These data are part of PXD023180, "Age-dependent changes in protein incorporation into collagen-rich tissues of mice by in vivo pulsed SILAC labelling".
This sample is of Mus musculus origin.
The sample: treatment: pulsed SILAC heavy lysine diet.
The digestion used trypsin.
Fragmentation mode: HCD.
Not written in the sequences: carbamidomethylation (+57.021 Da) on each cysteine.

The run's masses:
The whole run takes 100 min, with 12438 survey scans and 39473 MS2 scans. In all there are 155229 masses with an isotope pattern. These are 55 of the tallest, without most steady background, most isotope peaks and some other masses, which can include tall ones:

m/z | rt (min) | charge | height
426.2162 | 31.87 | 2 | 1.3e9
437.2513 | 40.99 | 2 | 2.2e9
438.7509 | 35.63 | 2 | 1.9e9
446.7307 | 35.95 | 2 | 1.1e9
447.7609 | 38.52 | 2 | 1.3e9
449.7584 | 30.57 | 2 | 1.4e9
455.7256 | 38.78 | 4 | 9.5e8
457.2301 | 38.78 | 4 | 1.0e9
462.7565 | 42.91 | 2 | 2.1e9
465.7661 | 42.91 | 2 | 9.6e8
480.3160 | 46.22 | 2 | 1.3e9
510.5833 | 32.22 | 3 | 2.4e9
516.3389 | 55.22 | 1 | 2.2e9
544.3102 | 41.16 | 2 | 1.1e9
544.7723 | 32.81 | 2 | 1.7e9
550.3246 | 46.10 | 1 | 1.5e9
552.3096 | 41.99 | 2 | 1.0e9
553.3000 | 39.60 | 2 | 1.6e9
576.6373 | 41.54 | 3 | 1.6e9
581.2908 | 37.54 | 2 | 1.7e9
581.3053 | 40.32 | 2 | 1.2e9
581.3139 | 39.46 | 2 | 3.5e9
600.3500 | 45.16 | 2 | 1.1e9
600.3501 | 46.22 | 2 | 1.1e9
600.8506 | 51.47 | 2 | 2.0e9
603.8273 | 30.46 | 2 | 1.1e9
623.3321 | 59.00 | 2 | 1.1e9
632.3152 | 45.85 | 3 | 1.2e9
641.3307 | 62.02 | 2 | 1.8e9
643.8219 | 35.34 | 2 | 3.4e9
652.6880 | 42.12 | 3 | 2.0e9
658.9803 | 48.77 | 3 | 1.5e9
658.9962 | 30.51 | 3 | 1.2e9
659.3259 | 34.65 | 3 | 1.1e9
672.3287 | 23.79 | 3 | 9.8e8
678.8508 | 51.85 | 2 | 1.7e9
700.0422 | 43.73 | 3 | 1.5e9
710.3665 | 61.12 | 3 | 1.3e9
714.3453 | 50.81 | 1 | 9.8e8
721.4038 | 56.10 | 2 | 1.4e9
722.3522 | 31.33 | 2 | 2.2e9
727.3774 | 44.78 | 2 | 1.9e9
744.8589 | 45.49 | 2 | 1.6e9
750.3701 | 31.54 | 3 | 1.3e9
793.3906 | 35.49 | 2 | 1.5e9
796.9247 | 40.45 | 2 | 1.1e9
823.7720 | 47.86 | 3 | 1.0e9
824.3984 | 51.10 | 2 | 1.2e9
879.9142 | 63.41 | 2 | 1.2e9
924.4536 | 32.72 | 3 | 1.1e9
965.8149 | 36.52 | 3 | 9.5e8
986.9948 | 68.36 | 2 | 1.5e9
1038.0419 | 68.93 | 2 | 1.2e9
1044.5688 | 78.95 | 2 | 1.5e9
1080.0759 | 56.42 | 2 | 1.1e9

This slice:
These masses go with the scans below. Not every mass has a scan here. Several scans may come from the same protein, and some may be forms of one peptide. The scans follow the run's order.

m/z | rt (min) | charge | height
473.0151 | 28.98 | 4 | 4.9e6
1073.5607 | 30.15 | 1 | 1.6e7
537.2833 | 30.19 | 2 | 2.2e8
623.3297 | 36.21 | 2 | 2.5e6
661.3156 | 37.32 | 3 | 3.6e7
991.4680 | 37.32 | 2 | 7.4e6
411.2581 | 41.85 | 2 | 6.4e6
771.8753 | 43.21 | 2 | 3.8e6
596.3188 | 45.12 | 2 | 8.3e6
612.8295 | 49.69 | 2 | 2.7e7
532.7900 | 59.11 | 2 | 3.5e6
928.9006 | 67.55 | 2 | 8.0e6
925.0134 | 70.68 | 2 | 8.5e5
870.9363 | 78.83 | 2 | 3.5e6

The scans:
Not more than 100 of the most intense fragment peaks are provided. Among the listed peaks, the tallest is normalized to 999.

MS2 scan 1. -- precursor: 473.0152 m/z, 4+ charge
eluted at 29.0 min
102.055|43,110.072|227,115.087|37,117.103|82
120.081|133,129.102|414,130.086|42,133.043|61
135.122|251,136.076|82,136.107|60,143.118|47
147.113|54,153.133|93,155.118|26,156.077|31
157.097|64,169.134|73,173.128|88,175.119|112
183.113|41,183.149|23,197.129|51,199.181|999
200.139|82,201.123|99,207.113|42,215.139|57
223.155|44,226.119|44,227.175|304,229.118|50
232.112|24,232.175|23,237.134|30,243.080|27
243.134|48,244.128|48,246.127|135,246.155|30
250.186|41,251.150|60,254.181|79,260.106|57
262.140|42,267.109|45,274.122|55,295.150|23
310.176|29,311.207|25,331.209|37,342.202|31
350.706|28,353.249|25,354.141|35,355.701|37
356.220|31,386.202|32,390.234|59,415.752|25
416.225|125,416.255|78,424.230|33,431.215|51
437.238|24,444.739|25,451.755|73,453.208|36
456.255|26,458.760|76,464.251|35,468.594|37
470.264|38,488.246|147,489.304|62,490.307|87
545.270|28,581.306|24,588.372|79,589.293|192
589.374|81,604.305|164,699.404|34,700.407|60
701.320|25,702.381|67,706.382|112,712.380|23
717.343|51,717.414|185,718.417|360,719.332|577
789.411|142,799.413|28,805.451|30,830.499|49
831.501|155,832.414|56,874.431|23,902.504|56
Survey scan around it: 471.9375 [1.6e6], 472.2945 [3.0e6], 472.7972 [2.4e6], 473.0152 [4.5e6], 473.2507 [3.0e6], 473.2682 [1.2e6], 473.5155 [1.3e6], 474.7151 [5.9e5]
Assigned peaks: {"153.13": "y1 +K[Label:13C(6)]", "254.18": "y2 +T", "353.25": "y3 +V", "490.31": "y4 +H", "310.18": "y5++ +E", "706.38": "y6 +S", "805.45": "y7 +V", "902.50": "y8 +P", "451.76": "y8++", "702.38": "y12++", "468.59": "y12+++", "260.11": "b2 +VC", "135.12": "y1-H2O", "136.11": "y1-NH3", "232.11": "a2", "102.06": "imm(E)", "110.07": "imm(H)", "133.04": "imm(C(cam))"}
Match: VCLLHEK[Label:13C(6)]TPVSEHVTK[Label:13C(6)] [strong, 90%]
Source protein: Albumin (Alb, P07724)

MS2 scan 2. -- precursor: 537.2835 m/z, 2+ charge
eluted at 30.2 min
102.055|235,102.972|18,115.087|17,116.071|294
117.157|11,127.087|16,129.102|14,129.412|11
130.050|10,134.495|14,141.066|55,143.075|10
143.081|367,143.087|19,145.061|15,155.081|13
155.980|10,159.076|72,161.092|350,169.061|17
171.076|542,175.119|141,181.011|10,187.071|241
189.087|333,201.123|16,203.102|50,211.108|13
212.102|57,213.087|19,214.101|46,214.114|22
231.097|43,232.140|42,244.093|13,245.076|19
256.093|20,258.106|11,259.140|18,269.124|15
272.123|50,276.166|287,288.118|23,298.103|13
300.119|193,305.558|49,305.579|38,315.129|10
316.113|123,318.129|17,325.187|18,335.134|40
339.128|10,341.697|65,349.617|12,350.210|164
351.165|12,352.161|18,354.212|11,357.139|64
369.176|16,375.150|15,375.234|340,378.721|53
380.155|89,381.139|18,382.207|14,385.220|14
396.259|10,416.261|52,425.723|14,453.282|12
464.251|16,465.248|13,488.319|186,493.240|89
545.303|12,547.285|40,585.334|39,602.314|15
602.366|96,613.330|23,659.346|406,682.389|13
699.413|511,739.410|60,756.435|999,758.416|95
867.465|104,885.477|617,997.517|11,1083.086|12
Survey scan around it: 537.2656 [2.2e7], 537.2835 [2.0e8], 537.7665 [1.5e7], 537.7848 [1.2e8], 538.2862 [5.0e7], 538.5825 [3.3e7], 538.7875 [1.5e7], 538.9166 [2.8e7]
Assigned peaks: {"175.12": "y1 +R", "276.17": "y2 +T", "375.23": "y3 +V", "488.32": "y4 +L", "602.37": "y5 +N", "699.41": "y6 +P", "350.21": "y6++", "756.44": "y7 +G", "378.72": "y7++", "885.48": "y8 +E", "189.09": "b2 +ST", "318.13": "b3 +E", "375.15": "b4 +G", "259.14": "y2-NH3", "585.33": "y5-NH3", "682.39": "y6-NH3", "341.70": "y6-NH3++", "739.41": "y7-NH3", "867.47": "y8-H2O", "171.08": "b2-H2O", "300.12": "b3-H2O", "357.14": "b4-H2O", "161.09": "a2", "127.09": "internal-GP-CO", "155.08": "internal-GP", "159.08": "internal-EG-CO", "169.06": "internal-EG-H2O", "187.07": "internal-EG", "201.12": "internal-VT", "203.10": "internal-TE-CO", "212.10": "internal-PN", "213.09": "internal-TE-H2O", "231.10": "internal-TE", "269.12": "internal-GPN", "288.12": "internal-TEG", "325.19": "internal-PNL", "382.21": "internal-GPNL", "102.06": "imm(E)"}
Match: STEGPNLVTR [very strong, 99%]
Source protein: Albumin (Alb, P07724)

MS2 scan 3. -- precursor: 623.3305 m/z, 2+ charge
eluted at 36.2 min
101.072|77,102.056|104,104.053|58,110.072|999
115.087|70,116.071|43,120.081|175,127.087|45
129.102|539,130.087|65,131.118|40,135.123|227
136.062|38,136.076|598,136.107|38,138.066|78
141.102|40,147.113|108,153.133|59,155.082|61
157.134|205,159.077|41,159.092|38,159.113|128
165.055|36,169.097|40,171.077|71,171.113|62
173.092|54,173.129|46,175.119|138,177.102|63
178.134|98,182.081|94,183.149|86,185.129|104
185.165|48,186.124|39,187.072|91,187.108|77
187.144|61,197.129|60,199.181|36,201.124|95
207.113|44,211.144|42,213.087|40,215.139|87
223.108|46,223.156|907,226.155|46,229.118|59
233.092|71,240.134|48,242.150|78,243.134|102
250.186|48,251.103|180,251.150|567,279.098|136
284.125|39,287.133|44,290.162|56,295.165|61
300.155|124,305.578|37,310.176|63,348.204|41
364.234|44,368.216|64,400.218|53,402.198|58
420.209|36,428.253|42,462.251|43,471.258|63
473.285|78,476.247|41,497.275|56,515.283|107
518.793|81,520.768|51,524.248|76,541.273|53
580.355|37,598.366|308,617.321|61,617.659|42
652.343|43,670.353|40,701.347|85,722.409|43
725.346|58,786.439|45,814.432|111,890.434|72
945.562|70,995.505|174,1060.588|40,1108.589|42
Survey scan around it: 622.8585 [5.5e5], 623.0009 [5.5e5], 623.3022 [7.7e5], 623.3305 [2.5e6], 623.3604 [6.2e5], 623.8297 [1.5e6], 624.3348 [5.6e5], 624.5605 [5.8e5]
Assigned peaks: {"182.08": "y1 +Y", "295.17": "y2 +L", "722.41": "y6", "995.51": "y9 +SGE", "1108.59": "y10 +I", "251.15": "b2 +HI", "524.25": "b5 +SGE", "652.34": "b6 +K", "476.25": "b9++ +LGE", "223.16": "a2", "300.16": "internal-LGE", "402.20": "internal-SGEK", "428.25": "internal-GEKL", "102.06": "imm(E)", "110.07": "imm(H)", "136.08": "imm(Y)"}
Match: HISGEKLGELY [weak, 50%]; else anything else [weak, 50%]
Source protein: Beta-enolase (Eno3, P21550), if the peptide is right

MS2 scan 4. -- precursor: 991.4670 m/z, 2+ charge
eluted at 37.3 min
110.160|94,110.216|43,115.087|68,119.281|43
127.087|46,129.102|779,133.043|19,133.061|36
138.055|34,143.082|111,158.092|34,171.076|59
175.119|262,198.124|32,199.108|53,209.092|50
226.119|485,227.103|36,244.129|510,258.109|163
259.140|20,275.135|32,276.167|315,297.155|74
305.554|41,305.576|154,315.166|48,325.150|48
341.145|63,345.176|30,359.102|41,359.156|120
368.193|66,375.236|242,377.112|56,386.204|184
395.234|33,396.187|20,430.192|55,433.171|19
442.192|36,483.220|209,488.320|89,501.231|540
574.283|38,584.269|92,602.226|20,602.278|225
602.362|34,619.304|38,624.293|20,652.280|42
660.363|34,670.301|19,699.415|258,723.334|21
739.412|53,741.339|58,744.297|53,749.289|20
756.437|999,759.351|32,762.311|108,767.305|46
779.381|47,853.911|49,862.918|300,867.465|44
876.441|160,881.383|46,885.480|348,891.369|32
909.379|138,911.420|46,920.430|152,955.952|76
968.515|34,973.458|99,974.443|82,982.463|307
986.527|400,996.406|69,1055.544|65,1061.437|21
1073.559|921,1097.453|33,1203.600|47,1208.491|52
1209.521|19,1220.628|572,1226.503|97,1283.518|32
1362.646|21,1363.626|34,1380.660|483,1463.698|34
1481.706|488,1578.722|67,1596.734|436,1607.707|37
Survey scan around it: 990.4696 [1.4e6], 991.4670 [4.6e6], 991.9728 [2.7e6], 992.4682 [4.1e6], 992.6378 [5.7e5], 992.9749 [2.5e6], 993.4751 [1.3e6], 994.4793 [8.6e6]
Compared with scan 2, the neutral mass is about 908.37 Da heavier. Recurring here: scan 2's y1, y2, y3, y4, y5, y6, y7 and y8. Moved by the same mass: scan 2's b2 to 1097.45 (b10 here), b3 to 1226.50 (b11 here), b4 to 1283.52 (b12 here).
Assigned peaks: {"175.12": "y1 +R", "276.17": "y2 +T", "375.24": "y3 +V", "488.32": "y4 +L", "602.36": "y5 +N", "699.42": "y6 +P", "756.44": "y7 +G", "885.48": "y8 +E", "986.53": "y9 +T", "1073.56": "y10 +S", "1220.63": "y11 +F", "1380.66": "y12 +C", "1481.71": "y13 +T", "1596.73": "y14 +D", "862.92": "y15++ +K", "920.43": "y16++ +D", "955.95": "y17++ +A", "143.08": "b2 +AA", "258.11": "b3 +D", "386.20": "b4 +K", "501.23": "b5 +D", "602.28": "b6 +T", "762.31": "b7 +C", "909.38": "b8 +F", "996.41": "b9 +S", "1097.45": "b10 +T", "1226.50": "b11 +E", "1283.52": "b12 +G", "1607.71": "b15 +PNL", "158.09": "y1-NH3", "259.14": "y2-NH3", "739.41": "y7-NH3", "867.47": "y8-H2O", "968.52": "y9-H2O", "1055.54": "y10-H2O", "1203.60": "y11-NH3", "1362.65": "y12-H2O", "1363.63": "y12-NH3", "1463.70": "y13-H2O", "1578.72": "y14-H2O", "853.91": "y15-H2O++", "911.42": "y16-H2O++", "368.19": "b4-H2O", "483.22": "b5-H2O", "584.27": "b6-H2O", "744.30": "b7-H2O", "891.37": "b8-H2O", "1208.49": "b11-H2O", "115.09": "a2", "574.28": "a6", "881.38": "a8", "982.46": "p-H2O++", "244.13": "internal-DK", "315.17": "internal-ADK", "345.18": "internal-KDT", "359.10": "internal-DTC-H2O", "359.16": "internal-DKD", "377.11": "internal-DTC", "430.19": "internal-ADKD", "133.04": "imm(C(cam))"}
Match: AADKDTCFSTEGPNLVTR [very strong, 99%]
Source protein: Albumin (Alb, P07724)

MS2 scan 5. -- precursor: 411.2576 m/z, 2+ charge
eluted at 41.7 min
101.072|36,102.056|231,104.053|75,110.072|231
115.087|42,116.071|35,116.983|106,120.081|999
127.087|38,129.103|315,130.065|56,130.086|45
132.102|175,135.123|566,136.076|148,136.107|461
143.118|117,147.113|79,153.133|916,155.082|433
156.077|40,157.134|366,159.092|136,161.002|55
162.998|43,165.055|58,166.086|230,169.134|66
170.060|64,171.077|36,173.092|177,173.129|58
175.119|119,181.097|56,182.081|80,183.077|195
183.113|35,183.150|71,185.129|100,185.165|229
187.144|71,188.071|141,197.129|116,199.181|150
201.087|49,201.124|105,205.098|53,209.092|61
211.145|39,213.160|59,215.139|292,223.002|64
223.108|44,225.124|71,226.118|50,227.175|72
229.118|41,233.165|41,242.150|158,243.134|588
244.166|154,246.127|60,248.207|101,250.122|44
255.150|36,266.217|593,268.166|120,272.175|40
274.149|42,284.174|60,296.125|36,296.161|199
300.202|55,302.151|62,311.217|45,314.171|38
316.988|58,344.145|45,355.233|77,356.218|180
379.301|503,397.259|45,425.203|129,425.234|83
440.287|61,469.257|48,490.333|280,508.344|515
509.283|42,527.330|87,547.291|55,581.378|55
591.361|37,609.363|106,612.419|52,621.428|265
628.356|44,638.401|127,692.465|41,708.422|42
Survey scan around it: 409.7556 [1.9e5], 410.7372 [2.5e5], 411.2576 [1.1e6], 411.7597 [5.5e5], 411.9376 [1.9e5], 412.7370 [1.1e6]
Assigned peaks: {"153.13": "y1 +K[Label:13C(6)]", "266.22": "y2 +L", "379.30": "y3 +L", "508.34": "y4 +E", "621.43": "y5 +L", "311.22": "y5++", "692.47": "y6 +A", "201.09": "b2 +EA", "314.17": "b3 +L", "135.12": "y1-H2O", "136.11": "y1-NH3", "248.21": "y2-H2O", "490.33": "y4-H2O", "183.08": "b2-H2O", "296.16": "b3-H2O", "425.20": "b4-H2O", "102.06": "a1", "173.09": "a2", "356.22": "internal-LEL"}
Match: EALELLK[Label:13C(6)] [strong, 85%]; else EALELIK[Label:13C(6)] [very weak, 10%]
The I/L forms fit the peaks equally well.
Source protein: Beta-enolase (Eno3, P21550) (or a close relative)

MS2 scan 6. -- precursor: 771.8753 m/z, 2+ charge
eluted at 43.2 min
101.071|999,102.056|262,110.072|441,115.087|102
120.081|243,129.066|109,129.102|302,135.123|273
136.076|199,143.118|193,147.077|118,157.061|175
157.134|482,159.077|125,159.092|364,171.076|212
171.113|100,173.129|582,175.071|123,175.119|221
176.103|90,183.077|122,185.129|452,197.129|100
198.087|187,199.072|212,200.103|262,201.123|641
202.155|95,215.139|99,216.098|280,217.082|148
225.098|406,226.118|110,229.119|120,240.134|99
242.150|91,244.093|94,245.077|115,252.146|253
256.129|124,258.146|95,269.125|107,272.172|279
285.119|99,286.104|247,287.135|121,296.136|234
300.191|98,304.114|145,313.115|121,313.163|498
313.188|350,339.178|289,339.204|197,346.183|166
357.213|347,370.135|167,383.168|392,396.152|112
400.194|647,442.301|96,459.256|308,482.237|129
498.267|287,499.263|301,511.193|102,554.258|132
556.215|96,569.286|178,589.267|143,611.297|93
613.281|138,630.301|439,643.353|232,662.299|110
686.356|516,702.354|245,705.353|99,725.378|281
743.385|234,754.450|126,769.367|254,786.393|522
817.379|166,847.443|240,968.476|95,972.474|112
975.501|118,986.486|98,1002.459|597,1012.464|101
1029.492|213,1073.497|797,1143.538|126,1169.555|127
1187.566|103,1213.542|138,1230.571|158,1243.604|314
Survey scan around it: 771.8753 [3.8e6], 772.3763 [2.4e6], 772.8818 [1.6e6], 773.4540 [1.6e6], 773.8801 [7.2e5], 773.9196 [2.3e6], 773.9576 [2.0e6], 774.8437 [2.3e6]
Assigned peaks: {"176.10": "y1 +R[Deamidated]", "313.16": "y2 +H", "400.19": "y3 +S", "499.26": "y4 +V", "630.30": "y5 +M", "786.39": "y7 +GV", "972.47": "y8 +W", "1029.49": "y9 +G", "1143.54": "y10 +N", "185.13": "b2 +LA", "313.19": "b3 +Q", "159.08": "y1-NH3", "296.14": "y2-NH3", "383.17": "y3-NH3", "482.24": "y4-NH3", "613.28": "y5-NH3", "769.37": "y7-NH3", "1012.46": "y9-NH3", "1213.54": "y11-NH3", "554.26": "b6-NH3", "157.13": "a2", "269.13": "internal-AQS-H2O", "287.14": "internal-AQS", "101.07": "imm(Q)", "110.07": "imm(H)", "159.09": "imm(W)"}
Match: LAQSNGWGVMVSHR[Deamidated] [strong, 90%]
Source protein: Beta-enolase (Eno3, P21550) (or a close relative)

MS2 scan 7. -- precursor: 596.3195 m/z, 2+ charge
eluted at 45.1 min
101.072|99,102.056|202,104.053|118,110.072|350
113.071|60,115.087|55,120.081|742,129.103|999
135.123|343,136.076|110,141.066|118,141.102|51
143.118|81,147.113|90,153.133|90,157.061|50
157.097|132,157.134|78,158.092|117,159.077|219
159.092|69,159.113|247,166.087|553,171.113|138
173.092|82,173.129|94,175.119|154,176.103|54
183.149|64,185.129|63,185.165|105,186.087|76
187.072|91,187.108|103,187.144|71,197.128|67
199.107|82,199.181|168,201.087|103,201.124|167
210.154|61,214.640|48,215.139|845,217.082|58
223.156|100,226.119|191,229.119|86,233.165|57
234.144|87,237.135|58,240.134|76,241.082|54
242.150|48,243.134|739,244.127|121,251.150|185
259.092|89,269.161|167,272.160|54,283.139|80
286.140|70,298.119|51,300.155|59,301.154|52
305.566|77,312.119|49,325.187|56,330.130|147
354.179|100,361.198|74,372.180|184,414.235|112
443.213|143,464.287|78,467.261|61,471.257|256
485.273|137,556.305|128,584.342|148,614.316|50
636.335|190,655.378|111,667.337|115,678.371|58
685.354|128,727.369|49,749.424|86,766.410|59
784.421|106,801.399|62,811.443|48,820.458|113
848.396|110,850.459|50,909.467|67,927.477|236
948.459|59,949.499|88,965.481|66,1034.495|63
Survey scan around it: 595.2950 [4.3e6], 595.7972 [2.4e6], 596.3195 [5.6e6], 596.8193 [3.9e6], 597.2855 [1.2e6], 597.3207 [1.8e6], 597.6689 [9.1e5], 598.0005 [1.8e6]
Assigned peaks: {"166.09": "y1 +F", "464.29": "y4 +KAV", "636.34": "y6 +GD", "749.42": "y7 +L", "820.46": "y8 +A", "949.50": "y9 +E", "243.13": "b2 +IE", "372.18": "b3 +E", "443.21": "b4 +A", "927.48": "b9", "909.47": "b9-H2O", "215.14": "a2", "242.15": "internal-ALG", "286.14": "internal-LGD", "312.12": "internal-EEA-H2O", "330.13": "internal-EEA", "414.24": "internal-LGDK", "102.06": "imm(E)", "120.08": "imm(F)"}
Match: IEEALGDKAVF [very strong, 99%]
Source protein: Beta-enolase (Eno3, P21550)

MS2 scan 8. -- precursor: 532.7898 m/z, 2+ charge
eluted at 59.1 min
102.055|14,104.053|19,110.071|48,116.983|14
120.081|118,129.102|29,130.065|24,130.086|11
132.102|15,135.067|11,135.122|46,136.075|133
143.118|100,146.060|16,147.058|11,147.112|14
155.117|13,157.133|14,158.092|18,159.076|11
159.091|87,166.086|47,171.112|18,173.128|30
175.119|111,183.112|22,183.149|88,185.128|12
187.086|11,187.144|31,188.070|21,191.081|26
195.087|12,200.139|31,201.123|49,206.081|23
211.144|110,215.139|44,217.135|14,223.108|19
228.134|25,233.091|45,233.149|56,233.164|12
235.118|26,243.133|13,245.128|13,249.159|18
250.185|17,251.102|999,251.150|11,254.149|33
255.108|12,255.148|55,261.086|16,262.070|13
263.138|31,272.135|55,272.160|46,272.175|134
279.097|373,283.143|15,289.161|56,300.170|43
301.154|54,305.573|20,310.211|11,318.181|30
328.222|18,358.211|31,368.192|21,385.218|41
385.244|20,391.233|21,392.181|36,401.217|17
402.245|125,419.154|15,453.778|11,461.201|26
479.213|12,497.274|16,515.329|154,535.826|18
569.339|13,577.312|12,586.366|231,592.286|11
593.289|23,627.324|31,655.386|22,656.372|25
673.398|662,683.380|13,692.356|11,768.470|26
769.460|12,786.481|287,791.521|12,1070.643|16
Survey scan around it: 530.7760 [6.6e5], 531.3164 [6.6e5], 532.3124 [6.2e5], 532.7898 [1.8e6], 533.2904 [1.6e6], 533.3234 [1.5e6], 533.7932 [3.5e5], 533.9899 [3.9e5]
Assigned peaks: {"175.12": "y1 +R", "289.16": "y2 +N", "402.25": "y3 +L", "515.33": "y4 +I", "586.37": "y5 +A", "673.40": "y6 +S", "786.48": "y7 +L", "279.10": "b2 +DY", "392.18": "b3 +L", "479.21": "b4 +S", "158.09": "y1-NH3", "272.14": "y2-NH3", "385.22": "y3-NH3", "569.34": "y5-NH3", "655.39": "y6-H2O", "656.37": "y6-NH3", "768.47": "y7-H2O", "769.46": "y7-NH3", "261.09": "b2-H2O", "461.20": "b4-H2O", "251.10": "a2", "157.13": "internal-AI-CO", "159.08": "internal-SA", "173.13": "internal-LS-CO", "183.11": "internal-LS-H2O", "185.13": "internal-AI", "200.14": "internal-LN-CO", "201.12": "internal-LS", "228.13": "internal-LN", "254.15": "internal-LSA-H2O", "272.16": "internal-LSA", "385.24": "internal-LSAI", "136.08": "imm(Y)"}
Match: DYLSAILNR [very strong, 99%]
Source protein: Albumin (Alb, P07724)

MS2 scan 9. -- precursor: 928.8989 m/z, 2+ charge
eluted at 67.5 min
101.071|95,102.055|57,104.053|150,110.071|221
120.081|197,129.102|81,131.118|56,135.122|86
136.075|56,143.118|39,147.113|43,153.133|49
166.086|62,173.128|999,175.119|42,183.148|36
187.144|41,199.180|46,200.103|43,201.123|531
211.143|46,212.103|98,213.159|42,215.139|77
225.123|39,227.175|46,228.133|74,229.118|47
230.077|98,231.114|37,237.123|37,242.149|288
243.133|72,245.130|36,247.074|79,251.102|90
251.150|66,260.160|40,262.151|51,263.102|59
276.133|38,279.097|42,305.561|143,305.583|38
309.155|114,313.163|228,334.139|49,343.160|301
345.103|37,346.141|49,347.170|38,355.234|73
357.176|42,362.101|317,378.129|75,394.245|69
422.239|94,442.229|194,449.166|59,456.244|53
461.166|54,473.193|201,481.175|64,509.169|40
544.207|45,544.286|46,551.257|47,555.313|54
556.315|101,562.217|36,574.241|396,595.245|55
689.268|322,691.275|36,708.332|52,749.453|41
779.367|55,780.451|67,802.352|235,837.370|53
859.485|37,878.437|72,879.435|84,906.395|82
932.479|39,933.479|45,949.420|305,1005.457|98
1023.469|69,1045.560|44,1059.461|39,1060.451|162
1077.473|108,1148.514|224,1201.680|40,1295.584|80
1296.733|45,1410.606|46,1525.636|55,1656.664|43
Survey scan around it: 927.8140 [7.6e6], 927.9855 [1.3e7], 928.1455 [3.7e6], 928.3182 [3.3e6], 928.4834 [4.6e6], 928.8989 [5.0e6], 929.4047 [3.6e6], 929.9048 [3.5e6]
Assigned peaks: {"153.13": "y1 +K[Label:13C(6)]", "313.16": "y2 +C", "473.19": "y3 +C", "574.24": "y4 +T", "689.27": "y5 +D", "802.35": "y6 +L", "949.42": "y7 +F", "1077.47": "y8 +Q", "1148.51": "y9 +A", "1295.58": "y10 +F", "1410.61": "y11 +D", "1525.64": "y12 +D", "1656.66": "y13 +M", "201.12": "b2 +TV", "562.22": "b5 +MDD", "135.12": "y1-H2O", "1059.46": "y8-H2O", "1060.45": "y8-NH3", "544.21": "b5-H2O", "691.28": "b6-H2O", "173.13": "a2", "200.10": "internal-AQ", "229.12": "internal-LD", "231.11": "internal-VM", "247.07": "internal-MD", "263.10": "internal-DF", "276.13": "internal-QF", "334.14": "internal-DFA", "346.14": "internal-VMD", "347.17": "internal-FAQ", "362.10": "internal-MDD", "378.13": "internal-DDF", "449.17": "internal-DDFA", "461.17": "internal-VMDD", "509.17": "internal-MDDF", "101.07": "imm(Q)", "104.05": "imm(M)", "120.08": "imm(F)"}
Match: TVMDDFAQFLDTCCK[Label:13C(6)] [very strong, 99%]
Source protein: Albumin (Alb, P07724)

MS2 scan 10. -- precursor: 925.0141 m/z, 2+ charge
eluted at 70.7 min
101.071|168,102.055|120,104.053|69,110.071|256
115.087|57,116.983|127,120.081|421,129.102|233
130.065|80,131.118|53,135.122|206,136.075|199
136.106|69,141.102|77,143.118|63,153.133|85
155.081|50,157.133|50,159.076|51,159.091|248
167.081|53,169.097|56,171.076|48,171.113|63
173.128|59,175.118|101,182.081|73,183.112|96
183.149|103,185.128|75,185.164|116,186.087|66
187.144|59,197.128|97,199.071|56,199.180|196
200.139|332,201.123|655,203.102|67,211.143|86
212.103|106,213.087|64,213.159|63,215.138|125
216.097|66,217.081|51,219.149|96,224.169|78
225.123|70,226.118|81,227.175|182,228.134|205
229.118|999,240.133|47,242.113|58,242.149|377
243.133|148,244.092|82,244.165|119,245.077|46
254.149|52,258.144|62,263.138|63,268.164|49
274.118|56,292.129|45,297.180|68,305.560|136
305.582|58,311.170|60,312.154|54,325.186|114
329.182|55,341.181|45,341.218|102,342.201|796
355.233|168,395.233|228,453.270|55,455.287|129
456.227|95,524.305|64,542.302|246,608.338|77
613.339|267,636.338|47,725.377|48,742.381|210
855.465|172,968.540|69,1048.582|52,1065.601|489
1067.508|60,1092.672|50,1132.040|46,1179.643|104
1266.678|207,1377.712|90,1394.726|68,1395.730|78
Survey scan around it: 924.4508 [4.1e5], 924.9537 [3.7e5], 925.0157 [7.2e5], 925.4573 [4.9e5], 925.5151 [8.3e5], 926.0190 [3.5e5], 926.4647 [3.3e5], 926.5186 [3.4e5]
Assigned peaks: {"153.13": "y1 +K[Label:13C(6)]", "224.17": "y2 +A", "395.23": "y4 +GN", "542.30": "y5 +F", "613.34": "y6 +A", "742.38": "y7 +E", "855.47": "y8 +L", "968.54": "y9 +L", "1065.60": "y10 +P", "1179.64": "y11 +N", "1266.68": "y12 +S", "1394.73": "y13 +Q", "229.12": "b2 +DI", "342.20": "b3 +I", "455.29": "b4 +L", "135.12": "y1-H2O", "136.11": "y1-NH3", "1048.58": "y10-NH3", "1377.71": "y13-NH3", "201.12": "a2", "183.15": "internal-PL-CO", "186.09": "internal-NA", "199.18": "internal-II-CO", "211.14": "internal-PL", "212.10": "internal-NP", "215.14": "internal-LE-CO", "216.10": "internal-QS", "225.12": "internal-LE-H2O", "227.18": "internal-II", "242.15": "internal-LQ", "243.13": "internal-LE", "311.17": "internal-LQS-H2O", "325.19": "internal-NPL", "329.18": "internal-LQS", "355.23": "internal-ILQ", "453.27": "internal-PLLE", "524.31": "internal-PLLEA", "101.07": "imm(Q)", "102.06": "imm(E)", "120.08": "imm(F)", "1395.73": "y13 iso1"}
Match: DIILQSNPLLEAFGNAK[Label:13C(6)] [very strong, 99%]
Source protein: Myosin IF (Myo1f, Q8CG29) (or a close relative)

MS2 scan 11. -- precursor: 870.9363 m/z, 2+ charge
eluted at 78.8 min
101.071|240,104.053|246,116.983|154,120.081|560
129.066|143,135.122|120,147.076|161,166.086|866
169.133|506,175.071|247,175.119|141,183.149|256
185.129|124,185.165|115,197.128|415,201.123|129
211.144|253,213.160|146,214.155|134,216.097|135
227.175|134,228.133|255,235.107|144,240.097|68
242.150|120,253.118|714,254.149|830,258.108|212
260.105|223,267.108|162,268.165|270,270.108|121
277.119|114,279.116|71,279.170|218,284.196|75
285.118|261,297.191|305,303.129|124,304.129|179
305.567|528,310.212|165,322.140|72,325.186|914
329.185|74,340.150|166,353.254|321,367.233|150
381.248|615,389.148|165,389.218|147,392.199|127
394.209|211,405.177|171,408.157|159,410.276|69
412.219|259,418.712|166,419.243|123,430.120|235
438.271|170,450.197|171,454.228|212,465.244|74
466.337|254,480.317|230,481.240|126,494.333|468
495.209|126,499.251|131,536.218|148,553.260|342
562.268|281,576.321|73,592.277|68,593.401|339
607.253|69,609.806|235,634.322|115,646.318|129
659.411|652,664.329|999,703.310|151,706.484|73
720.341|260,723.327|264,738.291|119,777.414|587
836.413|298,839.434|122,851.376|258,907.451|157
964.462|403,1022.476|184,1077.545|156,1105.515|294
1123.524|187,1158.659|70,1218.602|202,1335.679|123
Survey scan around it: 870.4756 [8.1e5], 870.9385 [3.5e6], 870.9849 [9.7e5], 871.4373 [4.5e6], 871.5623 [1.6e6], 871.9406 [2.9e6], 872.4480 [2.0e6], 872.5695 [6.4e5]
Assigned peaks: {"166.09": "y1 +F", "253.12": "y2 +S", "340.15": "y3 +S", "664.33": "y7", "777.41": "y8 +L", "185.13": "b2 +LA", "720.34": "b6", "851.38": "b7 +M", "964.46": "b8 +I", "1077.55": "b9 +L", "235.11": "y2-H2O", "322.14": "y3-H2O", "450.20": "y5-H2O", "646.32": "y7-H2O", "703.31": "b6-NH3", "216.10": "internal-GAS", "228.13": "internal-VGA", "254.15": "internal-PVG", "303.13": "internal-GASS", "310.21": "internal-LPV", "325.19": "internal-PVGA", "367.23": "internal-LPVG", "389.15": "internal-MQE", "392.20": "internal-FMI", "405.18": "internal-QEF", "408.16": "internal-EFM", "412.22": "internal-PVGAS", "499.25": "internal-PVGASS", "536.22": "internal-MQEF", "101.07": "imm(Q)", "104.05": "imm(M)", "120.08": "imm(F)"}
Match: LAMQEFMILPVGASSF [very strong, 99%]
Source protein: Beta-enolase (Eno3, P21550) (or a close relative)

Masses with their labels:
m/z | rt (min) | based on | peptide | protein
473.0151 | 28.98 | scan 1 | VCLLHEK[Label:13C(6)]TPVSEHVTK[Label:13C(6)] | Alb
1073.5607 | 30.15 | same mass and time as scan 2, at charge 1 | STEGPNLVTR | Alb
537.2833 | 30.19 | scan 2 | STEGPNLVTR | Alb
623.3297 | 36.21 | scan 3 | HISGEKLGELY (uncertain) | Eno3, if the peptide is right
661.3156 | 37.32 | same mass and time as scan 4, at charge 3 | AADKDTCFSTEGPNLVTR | Alb
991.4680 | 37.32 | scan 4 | AADKDTCFSTEGPNLVTR | Alb
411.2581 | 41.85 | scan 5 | EALELLK[Label:13C(6)] | Eno3 (or a close relative)
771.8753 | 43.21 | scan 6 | LAQSNGWGVMVSHR[Deamidated] | Eno3 (or a close relative)
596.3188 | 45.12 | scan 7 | IEEALGDKAVF | Eno3
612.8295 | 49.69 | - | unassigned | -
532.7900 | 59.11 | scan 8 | DYLSAILNR | Alb
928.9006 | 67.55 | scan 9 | TVMDDFAQFLDTCCK[Label:13C(6)] | Alb
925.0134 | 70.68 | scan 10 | DIILQSNPLLEAFGNAK[Label:13C(6)] | Myo1f (or a close relative)
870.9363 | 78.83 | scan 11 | LAMQEFMILPVGASSF | Eno3 (or a close relative)

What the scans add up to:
- Scans 1, 2, 4, 8 and 9: 5 peptides of Albumin (Alb, P07724). These scans cover residues 475-499 and 570-602 of its 608 residues.
- Scans 5, 6, 7 and 11: 4 peptides of Beta-enolase (Eno3, P21550). These scans cover residues 163-178, 222-228, 359-372 and 413-423 of its 434 residues. 3 of the peptides could also come from a close relative. Scan 3 may belong here too.